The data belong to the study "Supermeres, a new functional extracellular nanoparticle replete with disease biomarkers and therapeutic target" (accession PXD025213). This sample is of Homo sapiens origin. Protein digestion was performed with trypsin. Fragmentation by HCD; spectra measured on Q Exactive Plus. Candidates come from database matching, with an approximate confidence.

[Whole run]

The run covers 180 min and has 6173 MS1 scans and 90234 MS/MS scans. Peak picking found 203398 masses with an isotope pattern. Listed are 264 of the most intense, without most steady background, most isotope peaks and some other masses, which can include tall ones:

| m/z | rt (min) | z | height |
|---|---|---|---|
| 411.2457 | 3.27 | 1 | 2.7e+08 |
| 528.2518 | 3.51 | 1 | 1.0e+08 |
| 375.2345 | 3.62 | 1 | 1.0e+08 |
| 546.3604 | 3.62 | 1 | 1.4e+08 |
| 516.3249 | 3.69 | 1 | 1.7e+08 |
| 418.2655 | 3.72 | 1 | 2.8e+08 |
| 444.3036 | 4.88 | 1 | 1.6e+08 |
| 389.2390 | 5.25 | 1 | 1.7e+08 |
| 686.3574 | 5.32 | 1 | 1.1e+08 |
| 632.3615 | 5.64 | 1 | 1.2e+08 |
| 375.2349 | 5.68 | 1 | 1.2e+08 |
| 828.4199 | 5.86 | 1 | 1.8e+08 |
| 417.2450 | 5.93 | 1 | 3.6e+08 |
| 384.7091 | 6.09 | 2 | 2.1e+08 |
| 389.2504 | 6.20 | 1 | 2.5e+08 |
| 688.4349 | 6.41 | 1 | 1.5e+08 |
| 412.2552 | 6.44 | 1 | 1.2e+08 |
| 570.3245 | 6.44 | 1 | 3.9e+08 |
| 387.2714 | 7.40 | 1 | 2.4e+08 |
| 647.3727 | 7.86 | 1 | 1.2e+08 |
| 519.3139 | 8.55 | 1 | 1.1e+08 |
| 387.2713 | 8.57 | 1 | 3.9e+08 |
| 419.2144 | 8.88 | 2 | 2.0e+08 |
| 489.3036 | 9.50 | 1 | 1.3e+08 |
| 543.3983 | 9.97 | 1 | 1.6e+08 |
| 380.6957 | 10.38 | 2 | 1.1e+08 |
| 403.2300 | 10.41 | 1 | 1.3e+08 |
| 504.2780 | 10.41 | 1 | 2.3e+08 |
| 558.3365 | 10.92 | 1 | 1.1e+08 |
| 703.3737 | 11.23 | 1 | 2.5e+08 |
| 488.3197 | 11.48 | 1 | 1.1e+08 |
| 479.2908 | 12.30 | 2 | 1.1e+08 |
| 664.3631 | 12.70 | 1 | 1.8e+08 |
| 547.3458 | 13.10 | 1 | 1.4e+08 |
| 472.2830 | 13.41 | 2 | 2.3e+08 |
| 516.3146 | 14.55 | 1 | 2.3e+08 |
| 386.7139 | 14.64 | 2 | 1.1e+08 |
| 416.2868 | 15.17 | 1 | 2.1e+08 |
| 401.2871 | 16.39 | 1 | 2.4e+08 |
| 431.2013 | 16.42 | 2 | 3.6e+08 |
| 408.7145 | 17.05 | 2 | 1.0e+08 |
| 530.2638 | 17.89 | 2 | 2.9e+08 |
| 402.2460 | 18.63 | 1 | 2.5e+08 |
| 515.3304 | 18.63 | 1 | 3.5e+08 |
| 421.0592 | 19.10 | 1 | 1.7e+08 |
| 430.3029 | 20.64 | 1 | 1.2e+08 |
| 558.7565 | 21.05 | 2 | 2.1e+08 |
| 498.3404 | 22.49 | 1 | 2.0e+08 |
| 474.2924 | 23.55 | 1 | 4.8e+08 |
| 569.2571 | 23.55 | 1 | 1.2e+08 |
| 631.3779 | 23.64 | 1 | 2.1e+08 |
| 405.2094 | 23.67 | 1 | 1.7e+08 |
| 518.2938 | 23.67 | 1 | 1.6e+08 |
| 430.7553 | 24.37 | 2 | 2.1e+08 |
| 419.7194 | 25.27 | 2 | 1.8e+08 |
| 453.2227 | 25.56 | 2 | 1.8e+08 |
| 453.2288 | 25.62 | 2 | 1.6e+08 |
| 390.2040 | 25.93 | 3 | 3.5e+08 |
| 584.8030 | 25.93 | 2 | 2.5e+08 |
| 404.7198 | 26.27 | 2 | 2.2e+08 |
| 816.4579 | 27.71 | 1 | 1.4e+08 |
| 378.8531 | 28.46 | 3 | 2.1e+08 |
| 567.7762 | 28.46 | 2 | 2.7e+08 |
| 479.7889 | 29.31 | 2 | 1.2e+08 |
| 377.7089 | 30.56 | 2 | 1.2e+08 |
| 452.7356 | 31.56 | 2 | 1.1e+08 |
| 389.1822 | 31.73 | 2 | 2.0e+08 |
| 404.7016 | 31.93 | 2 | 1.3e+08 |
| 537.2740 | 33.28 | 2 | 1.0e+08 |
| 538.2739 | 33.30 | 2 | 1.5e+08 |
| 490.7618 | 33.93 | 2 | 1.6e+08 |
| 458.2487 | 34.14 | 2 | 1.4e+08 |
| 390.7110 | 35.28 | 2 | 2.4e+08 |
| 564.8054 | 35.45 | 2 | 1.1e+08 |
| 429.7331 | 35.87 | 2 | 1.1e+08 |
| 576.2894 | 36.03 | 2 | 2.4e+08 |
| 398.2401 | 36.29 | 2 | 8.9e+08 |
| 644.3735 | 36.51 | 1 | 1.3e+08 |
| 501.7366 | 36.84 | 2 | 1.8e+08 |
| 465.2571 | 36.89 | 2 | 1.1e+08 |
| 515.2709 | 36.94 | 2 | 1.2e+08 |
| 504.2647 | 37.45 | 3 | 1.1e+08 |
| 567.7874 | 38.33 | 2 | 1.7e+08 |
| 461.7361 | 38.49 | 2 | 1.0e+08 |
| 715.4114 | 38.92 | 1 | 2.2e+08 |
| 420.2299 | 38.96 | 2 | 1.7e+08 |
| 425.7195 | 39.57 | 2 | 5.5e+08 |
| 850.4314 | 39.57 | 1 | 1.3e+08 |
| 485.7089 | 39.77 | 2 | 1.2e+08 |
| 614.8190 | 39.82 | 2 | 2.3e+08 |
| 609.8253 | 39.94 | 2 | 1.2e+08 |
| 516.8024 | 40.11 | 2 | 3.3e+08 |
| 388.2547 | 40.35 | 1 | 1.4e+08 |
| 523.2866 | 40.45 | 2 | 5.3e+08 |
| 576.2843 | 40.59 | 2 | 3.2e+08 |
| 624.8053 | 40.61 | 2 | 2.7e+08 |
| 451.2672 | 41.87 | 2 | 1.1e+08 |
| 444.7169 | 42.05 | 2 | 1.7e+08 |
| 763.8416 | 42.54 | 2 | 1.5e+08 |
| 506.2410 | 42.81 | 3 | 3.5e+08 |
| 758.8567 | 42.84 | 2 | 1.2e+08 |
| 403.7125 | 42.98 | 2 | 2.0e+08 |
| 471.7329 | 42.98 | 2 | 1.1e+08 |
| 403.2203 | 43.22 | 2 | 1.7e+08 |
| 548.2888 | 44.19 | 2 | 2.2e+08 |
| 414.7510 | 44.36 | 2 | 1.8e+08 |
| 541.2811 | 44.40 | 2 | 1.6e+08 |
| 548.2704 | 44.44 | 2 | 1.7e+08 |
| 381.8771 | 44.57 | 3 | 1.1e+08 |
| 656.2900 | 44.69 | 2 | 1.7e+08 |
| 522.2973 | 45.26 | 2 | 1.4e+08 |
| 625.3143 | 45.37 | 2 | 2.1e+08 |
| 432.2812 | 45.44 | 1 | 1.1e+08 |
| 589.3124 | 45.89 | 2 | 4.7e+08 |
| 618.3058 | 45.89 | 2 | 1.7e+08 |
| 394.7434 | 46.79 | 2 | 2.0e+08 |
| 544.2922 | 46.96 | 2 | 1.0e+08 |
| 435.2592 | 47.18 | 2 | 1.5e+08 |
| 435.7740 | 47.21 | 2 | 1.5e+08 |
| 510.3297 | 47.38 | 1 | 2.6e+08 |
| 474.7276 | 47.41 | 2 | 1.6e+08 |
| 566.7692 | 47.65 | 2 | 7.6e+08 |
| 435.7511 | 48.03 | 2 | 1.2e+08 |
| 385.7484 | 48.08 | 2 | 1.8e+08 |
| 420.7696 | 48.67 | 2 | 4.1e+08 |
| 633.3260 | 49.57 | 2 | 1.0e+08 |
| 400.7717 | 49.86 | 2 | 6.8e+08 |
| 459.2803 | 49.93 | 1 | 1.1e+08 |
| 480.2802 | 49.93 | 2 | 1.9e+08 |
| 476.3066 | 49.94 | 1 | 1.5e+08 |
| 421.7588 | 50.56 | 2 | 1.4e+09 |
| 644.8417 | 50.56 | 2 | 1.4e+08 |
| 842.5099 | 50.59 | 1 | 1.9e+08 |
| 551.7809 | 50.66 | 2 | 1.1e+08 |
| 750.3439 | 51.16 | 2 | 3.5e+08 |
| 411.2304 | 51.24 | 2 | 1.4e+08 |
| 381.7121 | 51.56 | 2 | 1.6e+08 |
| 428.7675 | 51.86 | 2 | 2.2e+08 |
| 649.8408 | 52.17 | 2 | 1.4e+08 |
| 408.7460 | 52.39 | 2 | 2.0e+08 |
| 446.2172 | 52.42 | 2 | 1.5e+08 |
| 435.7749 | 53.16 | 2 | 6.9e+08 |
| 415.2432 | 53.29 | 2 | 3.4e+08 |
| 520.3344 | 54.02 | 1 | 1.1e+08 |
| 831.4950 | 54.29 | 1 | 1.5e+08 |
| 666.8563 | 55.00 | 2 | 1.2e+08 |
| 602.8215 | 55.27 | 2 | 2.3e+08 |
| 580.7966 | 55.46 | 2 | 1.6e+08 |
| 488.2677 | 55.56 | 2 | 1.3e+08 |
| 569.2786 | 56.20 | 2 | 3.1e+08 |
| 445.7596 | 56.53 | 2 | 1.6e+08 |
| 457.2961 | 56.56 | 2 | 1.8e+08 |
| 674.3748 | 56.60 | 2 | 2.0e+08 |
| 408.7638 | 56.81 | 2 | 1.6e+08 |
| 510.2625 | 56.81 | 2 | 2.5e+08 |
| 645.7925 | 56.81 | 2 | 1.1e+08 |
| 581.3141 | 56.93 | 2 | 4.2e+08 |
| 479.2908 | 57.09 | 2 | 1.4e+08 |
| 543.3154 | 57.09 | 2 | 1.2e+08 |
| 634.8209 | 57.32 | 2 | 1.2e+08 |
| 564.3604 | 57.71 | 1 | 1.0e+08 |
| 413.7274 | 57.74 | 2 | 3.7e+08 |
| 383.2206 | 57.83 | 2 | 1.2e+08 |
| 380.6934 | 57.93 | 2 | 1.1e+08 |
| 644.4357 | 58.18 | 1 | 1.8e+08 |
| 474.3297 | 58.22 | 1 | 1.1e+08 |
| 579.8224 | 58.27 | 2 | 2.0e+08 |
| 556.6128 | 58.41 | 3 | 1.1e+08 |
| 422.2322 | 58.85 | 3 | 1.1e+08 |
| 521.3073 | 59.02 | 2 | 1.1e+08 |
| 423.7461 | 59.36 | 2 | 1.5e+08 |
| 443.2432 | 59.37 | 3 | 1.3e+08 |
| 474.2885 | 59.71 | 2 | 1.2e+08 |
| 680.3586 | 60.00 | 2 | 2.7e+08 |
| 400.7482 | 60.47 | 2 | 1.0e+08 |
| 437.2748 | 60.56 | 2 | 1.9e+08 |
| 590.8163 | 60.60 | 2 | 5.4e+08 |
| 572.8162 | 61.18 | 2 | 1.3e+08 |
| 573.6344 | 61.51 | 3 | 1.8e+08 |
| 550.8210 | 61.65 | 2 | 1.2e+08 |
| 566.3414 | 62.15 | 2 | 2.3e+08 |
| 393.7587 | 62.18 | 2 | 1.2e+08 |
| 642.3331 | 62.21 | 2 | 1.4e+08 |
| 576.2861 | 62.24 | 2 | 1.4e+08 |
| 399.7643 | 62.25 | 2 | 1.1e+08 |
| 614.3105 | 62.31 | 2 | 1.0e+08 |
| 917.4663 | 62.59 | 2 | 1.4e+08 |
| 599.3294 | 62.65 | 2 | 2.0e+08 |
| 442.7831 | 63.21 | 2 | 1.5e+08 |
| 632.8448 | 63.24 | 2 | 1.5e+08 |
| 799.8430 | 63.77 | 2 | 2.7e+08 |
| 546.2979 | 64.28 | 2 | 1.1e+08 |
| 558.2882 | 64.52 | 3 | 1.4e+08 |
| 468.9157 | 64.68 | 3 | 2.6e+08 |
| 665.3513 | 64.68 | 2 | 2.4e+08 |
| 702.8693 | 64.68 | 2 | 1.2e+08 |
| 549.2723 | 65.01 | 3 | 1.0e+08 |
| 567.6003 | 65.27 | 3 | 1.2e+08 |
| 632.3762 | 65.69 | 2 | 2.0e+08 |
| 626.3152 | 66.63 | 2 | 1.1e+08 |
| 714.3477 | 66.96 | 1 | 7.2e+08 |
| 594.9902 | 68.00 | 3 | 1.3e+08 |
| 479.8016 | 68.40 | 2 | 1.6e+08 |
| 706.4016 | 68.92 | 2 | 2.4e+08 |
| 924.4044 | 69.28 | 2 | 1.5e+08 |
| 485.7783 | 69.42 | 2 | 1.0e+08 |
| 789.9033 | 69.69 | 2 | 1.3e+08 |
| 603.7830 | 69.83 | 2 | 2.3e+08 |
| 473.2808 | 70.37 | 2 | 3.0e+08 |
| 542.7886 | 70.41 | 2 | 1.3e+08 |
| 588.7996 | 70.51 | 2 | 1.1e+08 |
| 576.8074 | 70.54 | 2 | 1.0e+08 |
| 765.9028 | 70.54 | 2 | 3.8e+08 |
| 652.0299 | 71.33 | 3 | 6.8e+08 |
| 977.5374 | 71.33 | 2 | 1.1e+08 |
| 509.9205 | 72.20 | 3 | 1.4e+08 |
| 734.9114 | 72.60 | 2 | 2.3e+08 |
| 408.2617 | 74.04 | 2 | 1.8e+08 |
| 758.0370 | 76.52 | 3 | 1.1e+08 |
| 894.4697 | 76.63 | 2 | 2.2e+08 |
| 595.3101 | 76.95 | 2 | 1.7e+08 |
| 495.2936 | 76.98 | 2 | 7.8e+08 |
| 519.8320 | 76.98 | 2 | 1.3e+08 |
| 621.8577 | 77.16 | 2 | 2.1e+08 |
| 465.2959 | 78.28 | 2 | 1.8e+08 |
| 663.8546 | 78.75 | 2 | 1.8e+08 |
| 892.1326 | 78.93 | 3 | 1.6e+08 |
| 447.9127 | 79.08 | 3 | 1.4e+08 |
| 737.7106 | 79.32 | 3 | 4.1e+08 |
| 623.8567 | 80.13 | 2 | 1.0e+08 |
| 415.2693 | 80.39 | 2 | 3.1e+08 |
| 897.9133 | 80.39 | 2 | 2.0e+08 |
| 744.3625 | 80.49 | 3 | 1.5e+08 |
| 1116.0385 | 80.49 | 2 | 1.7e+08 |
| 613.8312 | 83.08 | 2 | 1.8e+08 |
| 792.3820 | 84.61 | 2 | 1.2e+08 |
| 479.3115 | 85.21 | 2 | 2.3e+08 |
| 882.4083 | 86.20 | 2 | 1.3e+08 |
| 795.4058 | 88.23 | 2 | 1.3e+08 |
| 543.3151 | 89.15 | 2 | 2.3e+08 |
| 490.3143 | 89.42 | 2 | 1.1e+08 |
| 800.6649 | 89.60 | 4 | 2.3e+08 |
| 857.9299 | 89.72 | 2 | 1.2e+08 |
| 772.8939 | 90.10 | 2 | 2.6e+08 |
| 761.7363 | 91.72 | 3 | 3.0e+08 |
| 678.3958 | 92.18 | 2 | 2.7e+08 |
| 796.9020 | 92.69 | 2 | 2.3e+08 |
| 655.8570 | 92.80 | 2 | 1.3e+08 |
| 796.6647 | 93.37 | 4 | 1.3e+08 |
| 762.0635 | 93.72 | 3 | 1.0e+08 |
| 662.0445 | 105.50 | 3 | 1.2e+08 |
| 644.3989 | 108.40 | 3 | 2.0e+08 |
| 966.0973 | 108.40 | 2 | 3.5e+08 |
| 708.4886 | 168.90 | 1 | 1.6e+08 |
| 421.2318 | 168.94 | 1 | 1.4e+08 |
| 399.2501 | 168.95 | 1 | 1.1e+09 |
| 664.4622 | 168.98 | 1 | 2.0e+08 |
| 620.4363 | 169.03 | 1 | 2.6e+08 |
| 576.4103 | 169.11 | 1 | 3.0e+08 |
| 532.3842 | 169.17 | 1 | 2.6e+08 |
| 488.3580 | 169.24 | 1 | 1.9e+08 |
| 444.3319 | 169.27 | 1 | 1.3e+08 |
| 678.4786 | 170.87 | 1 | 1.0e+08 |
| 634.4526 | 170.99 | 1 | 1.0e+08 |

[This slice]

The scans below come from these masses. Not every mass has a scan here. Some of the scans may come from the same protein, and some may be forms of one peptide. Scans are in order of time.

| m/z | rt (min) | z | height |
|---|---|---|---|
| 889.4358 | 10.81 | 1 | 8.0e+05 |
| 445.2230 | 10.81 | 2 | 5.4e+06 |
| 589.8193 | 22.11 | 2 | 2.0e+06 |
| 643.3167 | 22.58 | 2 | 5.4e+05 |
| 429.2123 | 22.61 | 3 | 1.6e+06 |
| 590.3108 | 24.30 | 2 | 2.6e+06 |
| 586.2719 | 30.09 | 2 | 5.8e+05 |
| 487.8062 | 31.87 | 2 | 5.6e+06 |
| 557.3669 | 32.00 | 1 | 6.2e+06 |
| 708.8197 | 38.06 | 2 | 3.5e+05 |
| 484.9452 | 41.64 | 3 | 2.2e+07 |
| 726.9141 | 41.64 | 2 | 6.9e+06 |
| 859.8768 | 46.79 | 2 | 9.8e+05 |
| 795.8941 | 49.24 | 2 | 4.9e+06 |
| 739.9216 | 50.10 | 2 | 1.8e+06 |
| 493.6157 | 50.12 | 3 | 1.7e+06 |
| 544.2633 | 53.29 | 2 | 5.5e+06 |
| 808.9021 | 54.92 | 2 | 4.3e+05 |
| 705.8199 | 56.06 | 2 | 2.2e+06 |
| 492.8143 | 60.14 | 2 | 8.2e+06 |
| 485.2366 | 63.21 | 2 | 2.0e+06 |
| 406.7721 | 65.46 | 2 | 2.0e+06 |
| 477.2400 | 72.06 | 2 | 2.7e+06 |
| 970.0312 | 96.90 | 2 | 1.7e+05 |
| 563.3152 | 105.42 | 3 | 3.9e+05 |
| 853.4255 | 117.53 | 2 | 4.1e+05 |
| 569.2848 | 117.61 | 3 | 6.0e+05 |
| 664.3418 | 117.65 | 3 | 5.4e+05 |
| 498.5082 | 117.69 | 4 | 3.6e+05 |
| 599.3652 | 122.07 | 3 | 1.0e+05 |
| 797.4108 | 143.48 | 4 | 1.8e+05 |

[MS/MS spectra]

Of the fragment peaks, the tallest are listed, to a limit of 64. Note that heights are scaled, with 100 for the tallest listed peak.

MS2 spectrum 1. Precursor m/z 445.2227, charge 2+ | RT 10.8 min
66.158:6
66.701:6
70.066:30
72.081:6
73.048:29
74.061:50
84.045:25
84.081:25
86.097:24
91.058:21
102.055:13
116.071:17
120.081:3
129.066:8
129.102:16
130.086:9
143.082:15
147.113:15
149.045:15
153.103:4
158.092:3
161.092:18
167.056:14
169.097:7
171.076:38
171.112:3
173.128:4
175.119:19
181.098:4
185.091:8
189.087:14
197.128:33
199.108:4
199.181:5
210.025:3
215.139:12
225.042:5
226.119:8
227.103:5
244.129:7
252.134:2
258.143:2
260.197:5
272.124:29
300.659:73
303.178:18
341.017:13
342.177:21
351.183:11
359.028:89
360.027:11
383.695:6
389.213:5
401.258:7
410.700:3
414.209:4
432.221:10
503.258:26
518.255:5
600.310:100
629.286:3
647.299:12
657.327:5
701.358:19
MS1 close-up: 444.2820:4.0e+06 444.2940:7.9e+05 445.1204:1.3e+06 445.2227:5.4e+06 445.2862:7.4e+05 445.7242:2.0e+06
Sequences that fit:
* STTPAEQR, probability 0.99
Source protein: Isoform B of Membrane cofactor protein (CD46, P15529-2) (or a close relative)
Annotated peaks: {"600.310": "y5", "300.659": "y5++", "74.061": "imm(T)", "171.076": "b2-H2O", "70.066": "imm(P)", "272.124": "b3-H2O", "503.258": "y4", "84.045": "imm(E-H2O)", "342.177": "y6-H2O++", "175.119": "y1", "701.358": "y6", "303.178": "y2", "161.092": "a2", "189.087": "b2", "102.055": "imm(E)", "351.183": "y6++", "432.221": "y3", "169.097": "internal PA", "199.108": "internal TP", "181.098": "internal TP-H2O", "414.209": "y3-H2O", "158.092": "y1-NH3", "171.112": "internal TP-CO", "252.134": "y4++"}

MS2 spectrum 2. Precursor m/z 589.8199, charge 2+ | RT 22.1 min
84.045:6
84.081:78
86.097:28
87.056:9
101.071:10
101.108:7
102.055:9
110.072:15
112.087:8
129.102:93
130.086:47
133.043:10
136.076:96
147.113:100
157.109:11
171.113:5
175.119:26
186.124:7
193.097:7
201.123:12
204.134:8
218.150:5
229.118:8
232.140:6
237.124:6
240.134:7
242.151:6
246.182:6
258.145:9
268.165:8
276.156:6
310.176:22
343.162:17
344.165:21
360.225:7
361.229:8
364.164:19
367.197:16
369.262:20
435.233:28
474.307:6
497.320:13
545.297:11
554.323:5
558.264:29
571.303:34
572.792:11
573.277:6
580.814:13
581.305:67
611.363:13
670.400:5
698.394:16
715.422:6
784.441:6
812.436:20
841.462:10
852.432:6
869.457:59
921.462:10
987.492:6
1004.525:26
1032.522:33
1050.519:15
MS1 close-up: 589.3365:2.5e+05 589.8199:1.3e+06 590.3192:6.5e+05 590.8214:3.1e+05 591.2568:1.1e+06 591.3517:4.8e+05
Sequences that fit:
* RIVQNSNGYK, probability 0.99
Source protein: UDP-glucose 6-dehydrogenase (UGDH, O60701)
Annotated peaks: {"147.113": "y1", "136.076": "imm(Y)", "129.102": "y1-H2O", "84.081": "imm(K-NH3)", "581.305": "prec-NH3++", "869.457": "b8", "130.086": "y1-NH3", "1032.522": "b9", "435.233": "b8++", "86.097": "imm(L/I)", "1004.525": "y9-H2O", "310.176": "y2", "812.436": "b7", "369.262": "b3", "367.197": "y3", "698.394": "b6", "611.363": "b5", "497.320": "b4", "580.814": "prec-H2O++", "841.462": "a8", "101.071": "imm(Q)", "87.056": "imm(N)", "112.087": "imm(R-NH3)", "101.108": "imm(K)", "852.432": "b8-NH3", "84.045": "imm(Q-NH3)", "784.441": "a7", "670.400": "a6"}

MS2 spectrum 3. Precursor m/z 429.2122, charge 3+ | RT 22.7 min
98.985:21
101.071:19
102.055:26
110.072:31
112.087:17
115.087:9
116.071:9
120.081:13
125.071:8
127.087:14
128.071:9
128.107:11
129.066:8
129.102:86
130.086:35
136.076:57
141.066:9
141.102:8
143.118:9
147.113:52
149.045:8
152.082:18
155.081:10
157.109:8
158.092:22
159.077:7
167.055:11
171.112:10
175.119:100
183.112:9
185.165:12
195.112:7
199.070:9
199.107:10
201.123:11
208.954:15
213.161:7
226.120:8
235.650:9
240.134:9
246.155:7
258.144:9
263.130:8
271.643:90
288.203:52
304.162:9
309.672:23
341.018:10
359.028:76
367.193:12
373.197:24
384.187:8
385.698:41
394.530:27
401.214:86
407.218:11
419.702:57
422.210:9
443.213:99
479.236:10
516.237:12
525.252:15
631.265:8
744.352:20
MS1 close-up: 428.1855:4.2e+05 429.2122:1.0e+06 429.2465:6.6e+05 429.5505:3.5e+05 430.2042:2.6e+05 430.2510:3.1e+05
Sequences that fit:
* RRNDLDDPER, probability 0.99
Source protein: Splicing factor 3B subunit 3 (SF3B3, Q15393)
Annotated peaks: {"175.119": "y1", "443.213": "b7++", "271.643": "b4++", "401.214": "y3", "385.698": "b6++", "102.055": "imm(E)", "158.092": "y1-NH3", "744.352": "y6", "112.087": "imm(R-NH3)", "525.252": "b4-NH3", "516.237": "y4", "304.162": "y2", "157.109": "b2++", "384.187": "y3-NH3", "631.265": "y5", "263.130": "b4-NH3++"}

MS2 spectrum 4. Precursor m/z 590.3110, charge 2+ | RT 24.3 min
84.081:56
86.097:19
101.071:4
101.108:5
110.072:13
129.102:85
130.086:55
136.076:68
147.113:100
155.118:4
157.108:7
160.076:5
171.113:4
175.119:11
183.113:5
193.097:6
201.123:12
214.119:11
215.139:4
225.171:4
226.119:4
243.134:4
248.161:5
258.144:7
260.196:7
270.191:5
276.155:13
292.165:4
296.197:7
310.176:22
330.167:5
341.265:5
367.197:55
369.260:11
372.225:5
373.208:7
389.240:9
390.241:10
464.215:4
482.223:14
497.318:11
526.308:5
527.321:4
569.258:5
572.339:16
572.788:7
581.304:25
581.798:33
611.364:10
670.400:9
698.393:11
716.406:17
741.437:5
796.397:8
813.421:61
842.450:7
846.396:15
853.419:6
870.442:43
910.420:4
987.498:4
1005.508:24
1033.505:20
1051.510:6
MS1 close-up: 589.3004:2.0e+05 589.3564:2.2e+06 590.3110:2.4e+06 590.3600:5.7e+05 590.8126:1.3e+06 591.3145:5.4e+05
Against scan 2, the neutral mass is about 0.98 Da heavier. Shared peaks include that scan's b3, b4, b5, b6, y1, y2 and y3. Shifted by that mass: scan 2's b7 to 813.421, b8 to 870.442, b9 to 1033.505.
Sequences that fit:
* RIVQNSN[Deamidated]GYK, probability 0.99
Source protein: UDP-glucose 6-dehydrogenase (UGDH, O60701)
Annotated peaks: {"147.113": "y1", "129.102": "y1-H2O", "136.076": "imm(Y)", "813.421": "b7", "84.081": "imm(K-NH3)", "367.197": "y3", "130.086": "y1-NH3", "870.442": "b8", "581.798": "prec-NH3++", "581.304": "prec-H2O++", "1005.508": "y9-H2O", "310.176": "y2", "1033.505": "b9", "86.097": "imm(L/I)", "482.223": "y4", "497.318": "b4", "698.393": "b6", "369.260": "b3", "611.364": "b5", "670.400": "a6", "796.397": "b7-NH3", "842.450": "a8", "853.419": "b8-NH3", "270.191": "b2", "569.258": "y5", "101.108": "imm(K)", "341.265": "a3", "101.071": "imm(Q)", "910.420": "y8", "292.165": "y2-H2O", "464.215": "y4-H2O"}

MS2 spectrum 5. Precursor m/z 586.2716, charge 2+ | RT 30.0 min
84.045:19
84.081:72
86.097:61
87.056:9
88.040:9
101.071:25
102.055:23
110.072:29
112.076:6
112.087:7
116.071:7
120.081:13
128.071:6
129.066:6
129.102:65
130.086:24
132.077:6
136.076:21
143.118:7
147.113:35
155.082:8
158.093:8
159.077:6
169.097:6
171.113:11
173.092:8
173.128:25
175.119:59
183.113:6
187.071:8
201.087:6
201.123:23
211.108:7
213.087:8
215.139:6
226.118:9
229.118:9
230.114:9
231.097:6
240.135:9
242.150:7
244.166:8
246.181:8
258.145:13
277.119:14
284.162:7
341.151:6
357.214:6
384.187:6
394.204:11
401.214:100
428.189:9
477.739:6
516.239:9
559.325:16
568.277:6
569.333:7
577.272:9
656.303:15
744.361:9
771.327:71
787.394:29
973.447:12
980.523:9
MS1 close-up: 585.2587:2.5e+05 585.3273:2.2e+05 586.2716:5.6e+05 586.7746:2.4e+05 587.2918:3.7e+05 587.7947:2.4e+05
Compared with scan 3, this peptide measures about 114.09 Da lighter. Recurring here: that scan's y1, y3 and y4.
Sequences that fit:
* [Acetyl]-RNDLDDPER, probability 0.55
* anything else, probability 0.45
Source protein: Splicing factor 3B subunit 3 (SF3B3, Q15393), if the peptide is right
Annotated peaks: {"401.214": "y3", "771.327": "b6", "86.097": "imm(L/I)", "175.119": "y1", "102.055": "imm(E)", "84.045": "imm(E-H2O)", "656.303": "b5", "516.239": "y4", "577.272": "prec-H2O++", "88.040": "imm(D)", "428.189": "b3", "87.056": "imm(N)", "158.093": "y1-NH3", "112.087": "imm(R-NH3)", "384.187": "y3-NH3"}

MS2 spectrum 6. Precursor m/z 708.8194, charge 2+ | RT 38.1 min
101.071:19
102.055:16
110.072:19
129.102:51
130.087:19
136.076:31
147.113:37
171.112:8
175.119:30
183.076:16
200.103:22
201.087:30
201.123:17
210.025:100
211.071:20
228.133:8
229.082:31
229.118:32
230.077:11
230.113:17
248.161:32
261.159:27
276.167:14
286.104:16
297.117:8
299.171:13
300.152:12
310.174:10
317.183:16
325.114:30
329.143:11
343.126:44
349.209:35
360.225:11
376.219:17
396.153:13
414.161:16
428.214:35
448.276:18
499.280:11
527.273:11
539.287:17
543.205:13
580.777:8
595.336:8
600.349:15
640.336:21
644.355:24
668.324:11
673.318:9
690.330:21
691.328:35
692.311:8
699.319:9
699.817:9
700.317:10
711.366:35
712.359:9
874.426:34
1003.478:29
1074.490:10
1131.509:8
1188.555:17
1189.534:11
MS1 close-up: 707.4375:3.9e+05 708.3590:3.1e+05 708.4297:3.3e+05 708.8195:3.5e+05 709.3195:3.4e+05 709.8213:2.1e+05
Sequences that fit:
* [Acetyl]-ADGGAEYATYQTK, probability 0.90
Source protein: Isoform B of Membrane cofactor protein (CD46, P15529-2) (or a close relative)
Annotated peaks: {"129.102": "y1-H2O", "343.126": "b4", "147.113": "y1", "711.366": "y6", "874.426": "y7", "248.161": "y2", "136.076": "imm(Y)", "229.082": "b2", "201.087": "a2", "325.114": "b4-H2O", "1003.478": "y8", "640.336": "y5", "211.071": "b2-H2O", "101.071": "imm(Q)", "130.087": "y1-NH3", "230.113": "internal QT", "539.287": "y4", "376.219": "y3", "1188.555": "y11", "286.104": "b3", "414.161": "b5", "102.055": "imm(E)", "396.153": "b5-H2O", "543.205": "b6", "230.077": "internal DGG", "700.317": "prec-H2O++ iso1", "699.817": "prec-H2O++"}

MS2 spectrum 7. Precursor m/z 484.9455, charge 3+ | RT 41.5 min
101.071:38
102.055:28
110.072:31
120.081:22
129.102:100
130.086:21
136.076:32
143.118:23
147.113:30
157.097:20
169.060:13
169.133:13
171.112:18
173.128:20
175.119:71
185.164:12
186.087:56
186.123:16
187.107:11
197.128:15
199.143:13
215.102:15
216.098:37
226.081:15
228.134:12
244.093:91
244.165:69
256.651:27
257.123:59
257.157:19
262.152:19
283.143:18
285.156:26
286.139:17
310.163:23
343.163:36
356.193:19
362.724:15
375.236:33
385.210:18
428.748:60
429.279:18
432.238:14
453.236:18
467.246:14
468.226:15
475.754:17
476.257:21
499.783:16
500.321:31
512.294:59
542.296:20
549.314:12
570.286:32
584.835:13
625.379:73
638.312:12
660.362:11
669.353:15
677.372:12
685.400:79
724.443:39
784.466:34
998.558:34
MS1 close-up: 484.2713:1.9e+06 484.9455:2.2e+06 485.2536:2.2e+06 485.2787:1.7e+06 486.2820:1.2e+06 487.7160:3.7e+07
Sequences that fit:
* VGQAVDVVGQAGKPK, probability 0.99
Source protein: 26S proteasome non-ATPase regulatory subunit 2 (PSMD2, Q13200)
Annotated peaks: {"129.102": "a2", "685.400": "y7", "244.165": "y2", "257.123": "internal GQA", "101.071": "imm(Q)", "998.558": "y10", "784.466": "y8", "570.286": "b6", "500.321": "y5", "147.113": "y1", "285.156": "b3", "130.086": "y1-NH3", "157.097": "b2", "257.157": "a3", "356.193": "b4", "429.279": "y4", "385.210": "internal AVDV", "286.139": "internal AVD", "499.783": "y10++", "669.353": "b7", "584.835": "y12++", "549.314": "y11++", "677.372": "y14++"}
Likely interfering peptide: NEVLHISR [z=2] - y1 175.119, b2 244.093, y2 262.152, b3 343.163, y3 375.236, y4 512.294, y5 625.379, y6 724.443

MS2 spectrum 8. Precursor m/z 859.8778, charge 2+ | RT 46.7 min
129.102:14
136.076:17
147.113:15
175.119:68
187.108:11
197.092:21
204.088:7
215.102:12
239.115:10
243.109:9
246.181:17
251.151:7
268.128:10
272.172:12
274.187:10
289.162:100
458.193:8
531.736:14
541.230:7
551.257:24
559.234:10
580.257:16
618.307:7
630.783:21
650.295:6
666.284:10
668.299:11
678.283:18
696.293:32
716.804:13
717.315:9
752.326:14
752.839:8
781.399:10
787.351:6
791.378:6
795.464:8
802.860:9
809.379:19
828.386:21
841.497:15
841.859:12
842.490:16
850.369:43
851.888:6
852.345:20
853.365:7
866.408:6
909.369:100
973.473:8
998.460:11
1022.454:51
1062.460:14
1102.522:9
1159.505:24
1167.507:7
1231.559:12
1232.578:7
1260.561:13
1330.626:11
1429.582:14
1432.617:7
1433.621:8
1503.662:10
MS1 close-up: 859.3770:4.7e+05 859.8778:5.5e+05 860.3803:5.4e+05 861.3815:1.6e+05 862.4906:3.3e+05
Sequences that fit: none found
Several fragments fit a peptide of similar m/z: GNAM[Oxidation]VEEGHFAAEDVK [z=2] - y1 147.113, b3 243.109, y2 246.181, y9 973.473, y10 1102.522, y11 1231.559, y12 1330.626

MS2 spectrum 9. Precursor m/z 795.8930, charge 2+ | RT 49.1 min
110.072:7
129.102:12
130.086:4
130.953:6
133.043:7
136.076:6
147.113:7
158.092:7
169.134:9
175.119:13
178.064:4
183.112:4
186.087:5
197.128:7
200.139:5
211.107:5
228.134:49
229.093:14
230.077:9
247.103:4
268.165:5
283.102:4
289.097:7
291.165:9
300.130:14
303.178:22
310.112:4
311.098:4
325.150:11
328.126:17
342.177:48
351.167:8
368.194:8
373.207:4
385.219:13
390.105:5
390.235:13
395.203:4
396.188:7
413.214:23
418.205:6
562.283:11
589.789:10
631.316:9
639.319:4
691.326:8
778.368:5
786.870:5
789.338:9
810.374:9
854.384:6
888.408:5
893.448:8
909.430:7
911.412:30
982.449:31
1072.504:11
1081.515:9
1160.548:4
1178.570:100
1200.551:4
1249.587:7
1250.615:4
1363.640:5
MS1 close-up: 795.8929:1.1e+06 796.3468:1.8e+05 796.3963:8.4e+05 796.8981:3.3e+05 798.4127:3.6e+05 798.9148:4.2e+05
Sequences that fit:
* LNNAPVAGYEGDVGSK, probability 0.99
Source protein: CMP-N-acetylneuraminate-beta-galactosamide-alpha-2,3-sialyltransferase 4 (ST3GAL4, Q11206)
Annotated peaks: {"1178.570": "y12", "228.134": "b2", "342.177": "b3", "982.449": "y10", "911.412": "y9", "413.214": "b4", "229.093": "internal NN", "300.130": "internal NNA", "385.219": "a4", "390.235": "y4", "129.102": "y1-H2O", "325.150": "b3-NH3", "562.283": "y6", "589.789": "y12++", "1081.515": "y11", "291.165": "y3", "169.134": "internal PV-CO", "691.326": "y7", "396.188": "b4-NH3", "197.128": "internal PV", "147.113": "y1", "158.092": "internal NA-CO", "136.076": "imm(Y)", "854.384": "y8", "1363.640": "y14", "268.165": "internal APV", "211.107": "b2-NH3", "186.087": "internal NA", "200.139": "a2", "395.203": "b4-H2O", "373.207": "y4-NH3", "130.086": "y1-NH3"}

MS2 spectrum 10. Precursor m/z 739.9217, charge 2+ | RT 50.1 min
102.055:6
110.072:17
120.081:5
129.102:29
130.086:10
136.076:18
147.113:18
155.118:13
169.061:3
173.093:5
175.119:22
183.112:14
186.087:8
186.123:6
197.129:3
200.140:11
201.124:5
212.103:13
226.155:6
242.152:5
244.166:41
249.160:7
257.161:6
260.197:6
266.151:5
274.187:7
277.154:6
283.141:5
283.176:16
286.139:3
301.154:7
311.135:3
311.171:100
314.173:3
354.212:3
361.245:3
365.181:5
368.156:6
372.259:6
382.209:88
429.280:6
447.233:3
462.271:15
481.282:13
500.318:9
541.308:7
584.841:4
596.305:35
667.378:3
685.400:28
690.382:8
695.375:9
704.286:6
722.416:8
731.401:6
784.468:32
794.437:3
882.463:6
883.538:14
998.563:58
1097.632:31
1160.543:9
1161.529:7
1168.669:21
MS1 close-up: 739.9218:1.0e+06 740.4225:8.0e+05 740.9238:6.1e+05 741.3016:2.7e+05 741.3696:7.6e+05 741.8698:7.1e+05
Relative to scan 7, the neutral mass is about 26.01 Da heavier. Recurring here: that scan's y1, y2, y4, y5, y7, y8, y10 and y12++. Shifted by that mass: scan 7's b2 to 183.112, b3 to 311.171, b4 to 382.209, b6 to 596.305, b7 to 695.375.
Sequences that fit:
* [Delta:H(2)C(2)]-VGQAVDVVGQAGKPK, probability 0.85
* anything else, probability 0.15
Source protein: 26S proteasome non-ATPase regulatory subunit 2 (PSMD2, Q13200)
Annotated peaks: {"311.171": "b3", "382.209": "b4", "998.563": "y10", "244.166": "y2", "596.305": "b6", "784.468": "y8", "1097.632": "y11", "129.102": "y1-H2O", "685.400": "y7", "1168.669": "y12", "147.113": "y1", "283.176": "a3", "883.538": "y9", "183.112": "b2", "481.282": "b5", "155.118": "a2", "130.086": "y1-NH3", "695.375": "b7", "500.318": "y5", "186.087": "internal GQ", "257.161": "internal AGK", "429.280": "y4", "731.401": "prec-NH3++", "226.155": "y2-H2O", "372.259": "y3", "186.123": "internal GK", "365.181": "b4-NH3", "584.841": "y12++", "314.173": "internal VDV", "286.139": "internal AVD", "667.378": "a7", "354.212": "a4", "794.437": "b8"}

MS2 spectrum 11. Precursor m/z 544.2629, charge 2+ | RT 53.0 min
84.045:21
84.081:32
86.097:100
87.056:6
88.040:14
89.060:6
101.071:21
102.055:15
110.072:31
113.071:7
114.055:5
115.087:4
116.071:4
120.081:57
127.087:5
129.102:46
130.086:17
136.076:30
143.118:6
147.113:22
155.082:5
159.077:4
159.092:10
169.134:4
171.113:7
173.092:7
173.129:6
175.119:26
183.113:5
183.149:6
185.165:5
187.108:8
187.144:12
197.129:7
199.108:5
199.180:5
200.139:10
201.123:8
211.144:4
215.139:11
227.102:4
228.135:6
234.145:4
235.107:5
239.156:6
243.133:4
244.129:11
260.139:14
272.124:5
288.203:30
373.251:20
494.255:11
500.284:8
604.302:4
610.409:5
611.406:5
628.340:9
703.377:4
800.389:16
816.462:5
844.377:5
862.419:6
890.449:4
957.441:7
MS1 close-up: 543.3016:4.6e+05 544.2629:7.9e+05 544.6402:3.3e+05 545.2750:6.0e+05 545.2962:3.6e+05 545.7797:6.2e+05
Sequences that fit:
* [Delta:H(2)C(2)]-NFGDQPDIR, probability 0.70
* anything else, probability 0.30
Source protein: Splicing factor 3B subunit 3 (SF3B3, Q15393), if the peptide is right
Annotated peaks: {"86.097": "imm(L/I)", "120.081": "imm(F)", "288.203": "y2", "175.119": "y1", "101.071": "imm(Q)", "84.045": "imm(Q-NH3)", "800.389": "y7", "260.139": "a2", "88.040": "imm(D)", "628.340": "y5", "500.284": "y4", "113.071": "a1", "87.056": "imm(N)"}

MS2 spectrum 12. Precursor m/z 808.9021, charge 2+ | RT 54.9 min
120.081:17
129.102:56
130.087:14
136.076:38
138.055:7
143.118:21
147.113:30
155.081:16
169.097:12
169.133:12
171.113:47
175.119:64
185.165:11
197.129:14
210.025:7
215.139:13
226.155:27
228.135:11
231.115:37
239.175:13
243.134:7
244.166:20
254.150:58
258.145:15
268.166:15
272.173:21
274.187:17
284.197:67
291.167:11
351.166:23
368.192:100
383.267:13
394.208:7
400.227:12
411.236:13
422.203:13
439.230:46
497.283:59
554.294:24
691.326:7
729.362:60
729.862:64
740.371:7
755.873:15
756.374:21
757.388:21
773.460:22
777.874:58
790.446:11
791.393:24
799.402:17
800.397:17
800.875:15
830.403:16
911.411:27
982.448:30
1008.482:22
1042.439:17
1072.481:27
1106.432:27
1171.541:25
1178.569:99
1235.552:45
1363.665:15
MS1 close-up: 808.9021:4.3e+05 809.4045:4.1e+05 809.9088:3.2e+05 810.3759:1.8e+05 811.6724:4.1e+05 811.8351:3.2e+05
Against scan 9, the neutral mass is about 26.02 Da heavier. Shared peaks include scan 9's y1, y3, y7, y9, y10 and y12. Shifted by that mass: that scan's b2 to 254.150, b3 to 368.192, b4 to 439.230.
Sequences that fit:
* [Delta:H(2)C(2)]-LNNAPVAGYEGDVGSK, probability 0.85
* anything else, probability 0.15
Source protein: CMP-N-acetylneuraminate-beta-galactosamide-alpha-2,3-sialyltransferase 4 (ST3GAL4, Q11206)
Annotated peaks: {"368.192": "b3", "1178.569": "y12", "254.150": "b2", "129.102": "y1-H2O", "439.230": "b4", "136.076": "imm(Y)", "982.448": "y10", "147.113": "y1", "226.155": "a2", "911.411": "y9", "351.166": "b3-NH3", "268.166": "internal APV", "130.087": "y1-NH3", "411.236": "a4", "422.203": "b4-NH3", "228.135": "internal VAG", "291.167": "y3", "691.326": "y7"}

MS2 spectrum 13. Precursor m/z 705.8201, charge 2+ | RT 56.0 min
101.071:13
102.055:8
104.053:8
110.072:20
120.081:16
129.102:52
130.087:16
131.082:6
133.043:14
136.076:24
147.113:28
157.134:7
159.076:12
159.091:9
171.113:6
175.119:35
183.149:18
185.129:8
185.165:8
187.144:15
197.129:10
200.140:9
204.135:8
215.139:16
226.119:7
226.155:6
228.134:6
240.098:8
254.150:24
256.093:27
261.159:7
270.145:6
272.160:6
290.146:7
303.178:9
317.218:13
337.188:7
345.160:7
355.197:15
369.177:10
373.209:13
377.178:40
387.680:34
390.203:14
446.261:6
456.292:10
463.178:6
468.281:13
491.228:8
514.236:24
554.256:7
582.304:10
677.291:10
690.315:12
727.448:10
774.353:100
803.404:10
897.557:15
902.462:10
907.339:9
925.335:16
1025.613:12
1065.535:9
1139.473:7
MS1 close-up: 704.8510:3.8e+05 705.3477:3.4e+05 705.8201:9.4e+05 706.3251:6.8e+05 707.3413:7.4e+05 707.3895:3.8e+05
Sequences that fit:
* GTLTLC[Trioxidation]PYHSDR, probability 0.90
Source protein: 26S proteasome non-ATPase regulatory subunit 2 (PSMD2, Q13200)
Annotated peaks: {"774.353": "y6", "377.178": "y3", "175.119": "y1", "387.680": "y6++", "136.076": "imm(Y)", "254.150": "b3-H2O", "514.236": "y4", "110.072": "imm(H)", "215.139": "internal TL", "187.144": "internal TL-CO", "355.197": "b4-H2O", "468.281": "b5-H2O", "373.209": "b4", "159.076": "b2", "197.129": "internal TL-H2O", "907.339": "y7-H2O", "290.146": "y2", "1139.473": "y9", "131.082": "a2", "272.160": "b3", "463.178": "y7++"}

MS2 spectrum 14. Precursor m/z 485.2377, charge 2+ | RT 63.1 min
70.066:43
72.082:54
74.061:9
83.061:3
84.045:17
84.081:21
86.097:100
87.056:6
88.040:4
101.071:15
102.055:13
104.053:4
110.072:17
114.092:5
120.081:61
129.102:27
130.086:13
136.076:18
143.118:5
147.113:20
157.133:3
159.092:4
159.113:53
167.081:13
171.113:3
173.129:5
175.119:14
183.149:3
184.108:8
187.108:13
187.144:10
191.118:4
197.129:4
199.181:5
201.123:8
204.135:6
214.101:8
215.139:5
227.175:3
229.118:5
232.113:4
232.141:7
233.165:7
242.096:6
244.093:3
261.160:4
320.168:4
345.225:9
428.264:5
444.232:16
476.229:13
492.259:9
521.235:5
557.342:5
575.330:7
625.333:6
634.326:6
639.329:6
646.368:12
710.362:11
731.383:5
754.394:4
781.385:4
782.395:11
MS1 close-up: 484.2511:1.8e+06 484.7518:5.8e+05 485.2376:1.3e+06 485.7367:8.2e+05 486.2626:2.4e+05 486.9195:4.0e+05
Sequences that fit:
* QMAFM[Oxidation]LGR, probability 0.99
Source protein: 26S proteasome non-ATPase regulatory subunit 2 (PSMD2, Q13200)
Annotated peaks: {"86.097": "imm(L/I)", "120.081": "imm(F)", "84.045": "imm(Q-NH3)", "101.071": "a1", "175.119": "y1", "476.229": "prec-H2O++", "646.368": "y6-CH4SO", "710.362": "y6", "345.225": "y3", "492.259": "y4", "232.141": "y2", "575.330": "y5-CH4SO", "639.329": "y5", "242.096": "b2-H2O", "428.264": "y4-CH4SO", "320.168": "y5++", "232.113": "a2", "104.053": "imm(M)"}

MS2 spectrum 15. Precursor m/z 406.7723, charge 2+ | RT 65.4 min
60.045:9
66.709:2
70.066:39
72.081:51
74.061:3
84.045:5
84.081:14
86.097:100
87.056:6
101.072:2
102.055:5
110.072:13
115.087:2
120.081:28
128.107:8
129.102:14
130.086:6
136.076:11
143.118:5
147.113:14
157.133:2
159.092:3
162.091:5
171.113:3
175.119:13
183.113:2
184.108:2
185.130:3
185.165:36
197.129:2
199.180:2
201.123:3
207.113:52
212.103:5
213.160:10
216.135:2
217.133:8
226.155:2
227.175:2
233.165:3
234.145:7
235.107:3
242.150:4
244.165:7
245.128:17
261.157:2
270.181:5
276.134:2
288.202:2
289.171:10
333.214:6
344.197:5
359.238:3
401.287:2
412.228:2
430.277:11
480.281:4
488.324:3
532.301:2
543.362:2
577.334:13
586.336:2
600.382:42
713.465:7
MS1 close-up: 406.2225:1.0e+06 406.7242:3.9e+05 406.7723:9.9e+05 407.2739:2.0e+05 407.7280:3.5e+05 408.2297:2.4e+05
Sequences that fit:
* VLGIAIAR, probability 0.99
Source protein: Guanine nucleotide exchange factor VAV3 (VAV3, Q9UKW4)
Annotated peaks: {"86.097": "imm(L/I)", "72.081": "imm(V)", "600.382": "y6", "185.165": "a2", "175.119": "y1", "430.277": "y4", "213.160": "b2", "713.465": "y7", "143.118": "internal LG-CO", "270.181": "b3", "242.150": "internal GIA", "171.113": "internal LG", "359.238": "y3", "185.130": "internal IA", "543.362": "y5", "157.133": "internal IA-CO"}

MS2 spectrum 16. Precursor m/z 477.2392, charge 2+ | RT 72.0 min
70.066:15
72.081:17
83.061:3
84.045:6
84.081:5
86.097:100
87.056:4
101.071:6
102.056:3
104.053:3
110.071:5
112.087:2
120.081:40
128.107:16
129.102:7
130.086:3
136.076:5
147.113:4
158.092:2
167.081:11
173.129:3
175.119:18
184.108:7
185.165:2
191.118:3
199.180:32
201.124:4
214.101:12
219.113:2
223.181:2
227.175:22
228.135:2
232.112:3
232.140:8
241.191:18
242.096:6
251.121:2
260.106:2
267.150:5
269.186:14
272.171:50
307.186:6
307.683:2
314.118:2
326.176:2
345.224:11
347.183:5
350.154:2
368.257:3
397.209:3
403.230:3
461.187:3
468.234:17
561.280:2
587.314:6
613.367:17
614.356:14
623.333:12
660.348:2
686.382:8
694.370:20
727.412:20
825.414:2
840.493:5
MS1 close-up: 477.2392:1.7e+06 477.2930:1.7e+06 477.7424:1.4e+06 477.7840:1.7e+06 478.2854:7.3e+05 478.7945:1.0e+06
Compared with scan 14, this peptide measures about 16.00 Da lighter. Shared peaks include that scan's y1, y2 and y3. Moved by the same mass: scan 14's y5 to 623.333, y6 to 694.370.
Sequences that fit:
* QMAFMLGR, probability 0.99
Source protein: 26S proteasome non-ATPase regulatory subunit 2 (PSMD2, Q13200)
Annotated peaks: {"86.097": "imm(L/I)", "120.081": "imm(F)", "694.370": "y6", "175.119": "y1", "468.234": "prec-H2O++", "623.333": "y5", "345.224": "y3", "232.140": "y2", "101.071": "a1", "84.045": "imm(Q-NH3)", "242.096": "b2-H2O", "104.053": "imm(M)", "232.112": "a2", "461.187": "b4-NH3", "158.092": "y1-NH3", "112.087": "imm(R-NH3)", "825.414": "y7", "260.106": "b2", "314.118": "b3-NH3", "350.154": "internal MAF"}
Likely interfering peptide: ILNPLLDR [z=2] - b2 227.175, y3 403.230, y5 613.367, y6 727.412, y7 840.493

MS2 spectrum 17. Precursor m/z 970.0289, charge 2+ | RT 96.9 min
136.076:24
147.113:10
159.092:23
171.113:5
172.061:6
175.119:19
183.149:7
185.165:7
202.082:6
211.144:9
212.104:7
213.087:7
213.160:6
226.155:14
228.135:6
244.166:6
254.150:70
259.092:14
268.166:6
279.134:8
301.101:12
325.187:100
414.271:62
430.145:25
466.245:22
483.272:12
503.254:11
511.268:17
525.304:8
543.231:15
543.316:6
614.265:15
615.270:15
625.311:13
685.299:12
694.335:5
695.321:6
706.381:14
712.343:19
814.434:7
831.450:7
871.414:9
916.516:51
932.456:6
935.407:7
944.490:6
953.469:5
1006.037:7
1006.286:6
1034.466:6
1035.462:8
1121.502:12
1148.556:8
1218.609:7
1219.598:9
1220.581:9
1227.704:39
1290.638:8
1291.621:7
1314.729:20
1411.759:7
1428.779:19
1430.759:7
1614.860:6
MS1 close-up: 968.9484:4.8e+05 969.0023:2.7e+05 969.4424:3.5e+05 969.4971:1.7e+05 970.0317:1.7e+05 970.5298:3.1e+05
Sequences that fit:
* [Delta:H(2)C(2)]-INAWNSPTLPIYEPGLK, probability 0.85
* anything else, probability 0.15
Source protein: UDP-glucose 6-dehydrogenase (UGDH, O60701)
Annotated peaks: {"325.187": "b3", "254.150": "b2", "414.271": "y4", "916.516": "y8", "1227.704": "y11", "136.076": "imm(Y)", "159.092": "imm(W)", "1314.729": "y12", "1428.779": "y13", "712.343": "b6", "511.268": "b4", "706.381": "y6", "226.155": "a2", "625.311": "b5", "483.272": "a4", "503.254": "internal PIYE", "147.113": "y1", "211.144": "internal LP", "525.304": "y5-H2O", "183.149": "internal LP-CO", "1411.759": "y13-NH3", "268.166": "internal PGL", "695.321": "b6-NH3", "543.316": "y5", "202.082": "internal NS", "1614.860": "y14", "694.335": "b6-H2O", "171.113": "internal GL"}

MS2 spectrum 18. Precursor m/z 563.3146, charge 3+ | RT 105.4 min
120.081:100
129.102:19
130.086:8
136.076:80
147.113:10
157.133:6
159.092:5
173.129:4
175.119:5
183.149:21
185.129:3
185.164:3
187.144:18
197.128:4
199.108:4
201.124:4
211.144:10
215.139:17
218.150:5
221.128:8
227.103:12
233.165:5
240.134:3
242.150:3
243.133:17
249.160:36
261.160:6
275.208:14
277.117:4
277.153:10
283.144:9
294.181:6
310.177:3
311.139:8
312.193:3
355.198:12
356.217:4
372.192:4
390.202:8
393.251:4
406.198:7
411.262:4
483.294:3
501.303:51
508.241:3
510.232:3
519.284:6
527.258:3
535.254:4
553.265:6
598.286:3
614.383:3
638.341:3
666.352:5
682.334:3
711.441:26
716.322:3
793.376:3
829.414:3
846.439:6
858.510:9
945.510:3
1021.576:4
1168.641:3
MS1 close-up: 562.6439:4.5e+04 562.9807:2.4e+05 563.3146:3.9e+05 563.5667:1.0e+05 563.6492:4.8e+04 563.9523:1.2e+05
Sequences that fit:
* YIELFYFPIPEKK with an M+1 precursor, probability 0.99
Source protein: CMP-N-acetylneuraminate-beta-galactosamide-alpha-2,3-sialyltransferase 4 (ST3GAL4, Q11206)
Annotated peaks: {"120.081": "imm(F)", "136.076": "imm(Y)", "501.303": "y4", "249.160": "a2", "711.441": "y6", "183.149": "internal PI-CO", "129.102": "y1-H2O", "215.139": "internal IE-CO", "243.133": "internal IE", "275.208": "y2", "227.103": "internal PE", "355.198": "internal PEK", "211.144": "internal PI", "147.113": "y1", "277.153": "b2", "283.144": "internal FY-CO", "858.510": "y7", "390.202": "internal ELF", "311.139": "internal FY", "130.086": "y1-NH3", "406.198": "b3", "261.160": "internal LF", "553.265": "internal ELFY", "519.284": "b4", "233.165": "internal LF-CO", "666.352": "b5", "1021.576": "y8", "199.108": "internal PE-CO", "356.217": "internal IEL", "372.192": "internal ELF-H2O", "483.294": "y4-H2O", "614.383": "y5", "242.150": "y4-H2O++", "829.414": "b6", "1168.641": "y9"}

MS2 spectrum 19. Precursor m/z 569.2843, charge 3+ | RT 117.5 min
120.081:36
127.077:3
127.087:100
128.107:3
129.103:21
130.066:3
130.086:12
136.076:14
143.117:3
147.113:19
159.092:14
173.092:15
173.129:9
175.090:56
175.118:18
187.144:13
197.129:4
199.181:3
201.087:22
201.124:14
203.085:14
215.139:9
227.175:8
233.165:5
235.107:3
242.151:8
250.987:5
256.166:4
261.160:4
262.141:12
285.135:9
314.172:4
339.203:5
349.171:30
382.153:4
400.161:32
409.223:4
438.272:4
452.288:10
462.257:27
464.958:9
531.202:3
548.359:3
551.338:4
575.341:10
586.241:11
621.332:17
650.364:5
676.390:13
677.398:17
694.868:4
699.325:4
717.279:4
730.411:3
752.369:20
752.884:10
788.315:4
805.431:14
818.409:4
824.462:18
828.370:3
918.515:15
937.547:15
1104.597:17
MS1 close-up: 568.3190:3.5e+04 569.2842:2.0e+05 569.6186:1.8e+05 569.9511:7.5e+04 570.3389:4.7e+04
Sequences that fit:
* AMDFHWIETILSDK, probability 0.99
Source protein: CMP-N-acetylneuraminate-beta-galactosamide-alpha-2,3-sialyltransferase 4 (ST3GAL4, Q11206)
Annotated peaks: {"175.090": "y3++", "120.081": "imm(F)", "400.161": "internal DFH", "349.171": "y3", "462.257": "y4", "129.103": "y1-H2O", "147.113": "y1", "621.332": "y10++", "1104.597": "y9", "918.515": "y8", "203.085": "b2", "805.431": "y7", "159.092": "imm(W)", "201.124": "internal LS", "187.144": "internal TI-CO", "676.390": "y6", "130.086": "y1-NH3", "262.141": "y2", "586.241": "internal DFHW", "575.341": "y5", "215.139": "internal TI", "285.135": "internal FH", "173.129": "internal LS-CO", "227.175": "internal IL", "694.868": "y11++", "197.129": "internal TI-H2O", "788.315": "b6", "199.181": "internal IL-CO", "531.202": "internal MDFH"}

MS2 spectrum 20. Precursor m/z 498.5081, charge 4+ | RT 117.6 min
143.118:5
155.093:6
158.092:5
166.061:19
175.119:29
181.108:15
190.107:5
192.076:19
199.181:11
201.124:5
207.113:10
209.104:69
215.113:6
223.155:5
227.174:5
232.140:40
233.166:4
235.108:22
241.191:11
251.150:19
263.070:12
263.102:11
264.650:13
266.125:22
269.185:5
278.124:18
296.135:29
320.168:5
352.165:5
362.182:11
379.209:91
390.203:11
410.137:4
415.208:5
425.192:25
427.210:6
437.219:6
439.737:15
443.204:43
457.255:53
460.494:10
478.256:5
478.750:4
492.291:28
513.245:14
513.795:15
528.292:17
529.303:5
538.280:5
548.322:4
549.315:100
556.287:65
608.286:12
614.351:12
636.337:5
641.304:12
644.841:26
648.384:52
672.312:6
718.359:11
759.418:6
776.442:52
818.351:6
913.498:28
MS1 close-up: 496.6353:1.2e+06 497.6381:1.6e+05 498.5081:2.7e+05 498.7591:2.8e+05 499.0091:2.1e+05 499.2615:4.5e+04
Sequences that fit:
* AHSFLM[Oxidation]DFIHQVGLFGR, probability 0.99
Source protein: Nuclear pore complex protein Nup133 (NUP133, Q8WUM0)
Annotated peaks: {"549.315": "y5", "379.209": "y3", "209.104": "b2", "556.287": "b5", "457.255": "y8++", "648.384": "y6", "776.442": "y7", "443.204": "b4", "232.140": "y2", "296.135": "b3", "175.119": "y1", "492.291": "y4", "913.498": "y8", "644.841": "y11++", "425.192": "b4-H2O", "235.108": "internal SF", "266.125": "internal HQ", "251.150": "internal IH", "278.124": "b3-H2O", "528.292": "a5", "181.108": "a2", "513.795": "y9++", "513.245": "internal DFIH", "608.286": "b10++", "263.070": "internal M[Oxidation]D", "263.102": "internal DF", "362.182": "y3-NH3", "718.359": "y12++", "207.113": "internal SF-CO", "215.113": "y2-NH3", "672.312": "b11++", "818.351": "b7", "759.418": "y7-NH3", "352.165": "b6++", "415.208": "a4", "636.337": "y11-NH3++", "190.107": "y3++", "158.092": "y1-NH3", "223.155": "internal IH-CO", "410.137": "internal M[Oxidation]DF"}

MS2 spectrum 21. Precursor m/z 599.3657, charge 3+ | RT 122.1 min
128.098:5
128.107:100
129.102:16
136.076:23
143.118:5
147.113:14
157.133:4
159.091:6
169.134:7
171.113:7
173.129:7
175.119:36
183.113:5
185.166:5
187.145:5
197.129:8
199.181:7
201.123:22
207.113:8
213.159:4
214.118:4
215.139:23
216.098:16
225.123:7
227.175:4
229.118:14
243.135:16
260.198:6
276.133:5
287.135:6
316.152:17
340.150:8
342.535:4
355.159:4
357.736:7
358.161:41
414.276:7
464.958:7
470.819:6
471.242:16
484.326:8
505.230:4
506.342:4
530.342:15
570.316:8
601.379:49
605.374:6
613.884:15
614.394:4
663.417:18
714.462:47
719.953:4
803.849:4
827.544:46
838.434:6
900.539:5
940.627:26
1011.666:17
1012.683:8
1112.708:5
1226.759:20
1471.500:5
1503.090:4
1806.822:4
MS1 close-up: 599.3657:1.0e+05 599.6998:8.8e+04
Sequences that fit:
* [Acetyl]-LSDLVNTAILIALNKR, probability 0.80
* anything else, probability 0.20
Source protein: Nuclear pore complex protein Nup133 (NUP133, Q8WUM0), if the peptide is right
Annotated peaks: {"128.107": "a1", "601.379": "y5", "714.462": "y6", "827.544": "y7", "358.161": "b3", "175.119": "y1", "940.627": "y8", "215.139": "a2", "201.123": "internal DL-CO", "1226.759": "y11", "663.417": "y12++", "316.152": "internal SDL", "1011.666": "y9", "471.242": "b4", "243.135": "b2", "216.098": "internal NT", "530.342": "y4", "613.884": "y11++", "229.118": "internal DL", "570.316": "b5", "340.150": "b3-H2O", "199.181": "internal IL-CO", "225.123": "b2-H2O", "357.736": "y6++", "414.276": "y7++", "605.374": "y11-NH3++", "838.434": "b8-H2O", "470.819": "y8++", "287.135": "internal NTA", "185.166": "internal LV-CO", "1112.708": "y10", "506.342": "y9++", "214.118": "internal VN", "227.175": "internal IL", "213.159": "internal LV", "719.953": "y13++"}

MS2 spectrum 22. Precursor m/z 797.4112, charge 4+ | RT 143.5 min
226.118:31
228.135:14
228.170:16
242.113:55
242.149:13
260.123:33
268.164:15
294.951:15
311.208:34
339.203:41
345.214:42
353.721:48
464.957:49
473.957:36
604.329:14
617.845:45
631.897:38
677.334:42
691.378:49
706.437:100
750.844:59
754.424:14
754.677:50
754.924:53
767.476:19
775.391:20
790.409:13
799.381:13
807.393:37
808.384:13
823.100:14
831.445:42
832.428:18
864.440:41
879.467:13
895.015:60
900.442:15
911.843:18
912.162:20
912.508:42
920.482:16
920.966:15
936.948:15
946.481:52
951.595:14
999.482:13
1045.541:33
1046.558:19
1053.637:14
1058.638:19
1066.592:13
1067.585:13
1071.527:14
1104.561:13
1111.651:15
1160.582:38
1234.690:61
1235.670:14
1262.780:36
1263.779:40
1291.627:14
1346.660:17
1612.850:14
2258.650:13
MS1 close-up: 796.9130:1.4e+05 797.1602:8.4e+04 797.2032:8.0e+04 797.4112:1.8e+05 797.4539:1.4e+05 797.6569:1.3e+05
Sequences that fit:
* NKDHGMLSAAASLGM[Oxidation]ILLWDVDGGLTQIDK with an M+1 precursor, probability 0.80
* NKDHGM[Oxidation]LSAAASLGMILLWDVDGGLTQIDK with an M+1 precursor, probability 0.10
Too few site-determining ions to place the modification firmly.
Source protein: 26S proteasome non-ATPase regulatory subunit 2 (PSMD2, Q13200)
Annotated peaks (top candidate): {"750.844": "b15++", "946.481": "y9", "677.334": "b14++", "831.445": "y8", "1160.582": "y11", "807.393": "b16++", "1045.541": "y10", "226.118": "b2-NH3", "1346.660": "y12", "920.482": "b18++", "1291.627": "b25++", "604.329": "y5", "228.135": "internal GGL"}

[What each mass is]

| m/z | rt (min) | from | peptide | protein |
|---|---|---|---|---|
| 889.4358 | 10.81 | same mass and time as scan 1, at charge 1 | STTPAEQR | CD46 (or a close relative) |
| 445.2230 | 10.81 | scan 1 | STTPAEQR | CD46 (or a close relative) |
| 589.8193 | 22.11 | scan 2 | RIVQNSNGYK | UGDH |
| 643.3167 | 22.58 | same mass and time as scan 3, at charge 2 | RRNDLDDPER | SF3B3 |
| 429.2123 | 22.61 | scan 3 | RRNDLDDPER | SF3B3 |
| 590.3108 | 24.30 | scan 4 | RIVQNSN[Deamidated]GYK | UGDH |
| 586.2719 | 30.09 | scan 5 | [Acetyl]-RNDLDDPER (uncertain) | SF3B3, if the peptide is right |
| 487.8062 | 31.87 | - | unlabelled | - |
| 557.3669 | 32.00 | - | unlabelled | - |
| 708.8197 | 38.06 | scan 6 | [Acetyl]-ADGGAEYATYQTK | CD46 (or a close relative) |
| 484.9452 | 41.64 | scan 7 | VGQAVDVVGQAGKPK | PSMD2 |
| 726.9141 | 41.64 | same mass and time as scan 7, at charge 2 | VGQAVDVVGQAGKPK | PSMD2 |
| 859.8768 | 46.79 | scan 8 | unlabelled | - |
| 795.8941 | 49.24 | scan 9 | LNNAPVAGYEGDVGSK | ST3GAL4 |
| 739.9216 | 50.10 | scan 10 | [Delta:H(2)C(2)]-VGQAVDVVGQAGKPK | PSMD2 |
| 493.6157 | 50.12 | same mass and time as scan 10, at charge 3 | [Delta:H(2)C(2)]-VGQAVDVVGQAGKPK | PSMD2 |
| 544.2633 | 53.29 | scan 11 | [Delta:H(2)C(2)]-NFGDQPDIR (uncertain) | SF3B3, if the peptide is right |
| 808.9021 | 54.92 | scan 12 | [Delta:H(2)C(2)]-LNNAPVAGYEGDVGSK | ST3GAL4 |
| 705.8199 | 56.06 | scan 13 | GTLTLC[Trioxidation]PYHSDR | PSMD2 |
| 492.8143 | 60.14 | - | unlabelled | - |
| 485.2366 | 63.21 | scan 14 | QMAFM[Oxidation]LGR | PSMD2 |
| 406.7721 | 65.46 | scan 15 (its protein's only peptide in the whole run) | VLGIAIAR | VAV3 (rests on one peptide) |
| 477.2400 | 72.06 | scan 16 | QMAFMLGR | PSMD2 |
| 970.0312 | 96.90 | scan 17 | [Delta:H(2)C(2)]-INAWNSPTLPIYEPGLK | UGDH |
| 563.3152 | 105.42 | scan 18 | YIELFYFPIPEKK with an M+1 precursor | ST3GAL4 |
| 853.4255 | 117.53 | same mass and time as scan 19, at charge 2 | AMDFHWIETILSDK | ST3GAL4 |
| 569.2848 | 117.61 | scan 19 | AMDFHWIETILSDK | ST3GAL4 |
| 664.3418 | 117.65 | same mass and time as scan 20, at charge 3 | AHSFLM[Oxidation]DFIHQVGLFGR | NUP133 |
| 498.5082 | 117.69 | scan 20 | AHSFLM[Oxidation]DFIHQVGLFGR | NUP133 |
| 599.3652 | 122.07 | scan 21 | [Acetyl]-LSDLVNTAILIALNKR (uncertain) | NUP133, if the peptide is right |
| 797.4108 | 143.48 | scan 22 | NKDHGMLSAAASLGM[Oxidation]ILLWDVDGGLTQIDK with an M+1 precursor (site uncertain) | PSMD2 |

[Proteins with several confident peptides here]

- Scans 1 and 6: 2 peptides of Isoform B of Membrane cofactor protein (CD46, P15529-2). These scans cover residues 378-398 of its 399 residues. Each could also come from a close relative.
- Scans 2, 4 and 17: 2 peptides of UDP-glucose 6-dehydrogenase (UGDH, O60701). These scans cover residues 42-58 and 115-124 of its 494 residues.
- Scans 7, 10, 13, 14, 16 and 22: 4 peptides of 26S proteasome non-ATPase regulatory subunit 2 (PSMD2, Q13200). These scans cover residues 293-300, 402-431, 774-785 and 846-860 of its 908 residues.
- Scans 9, 12, 18 and 19: 3 peptides of CMP-N-acetylneuraminate-beta-galactosamide-alpha-2,3-sialyltransferase 4 (ST3GAL4, Q11206). These scans cover residues 31-43, 147-162 and 194-207 of its 333 residues.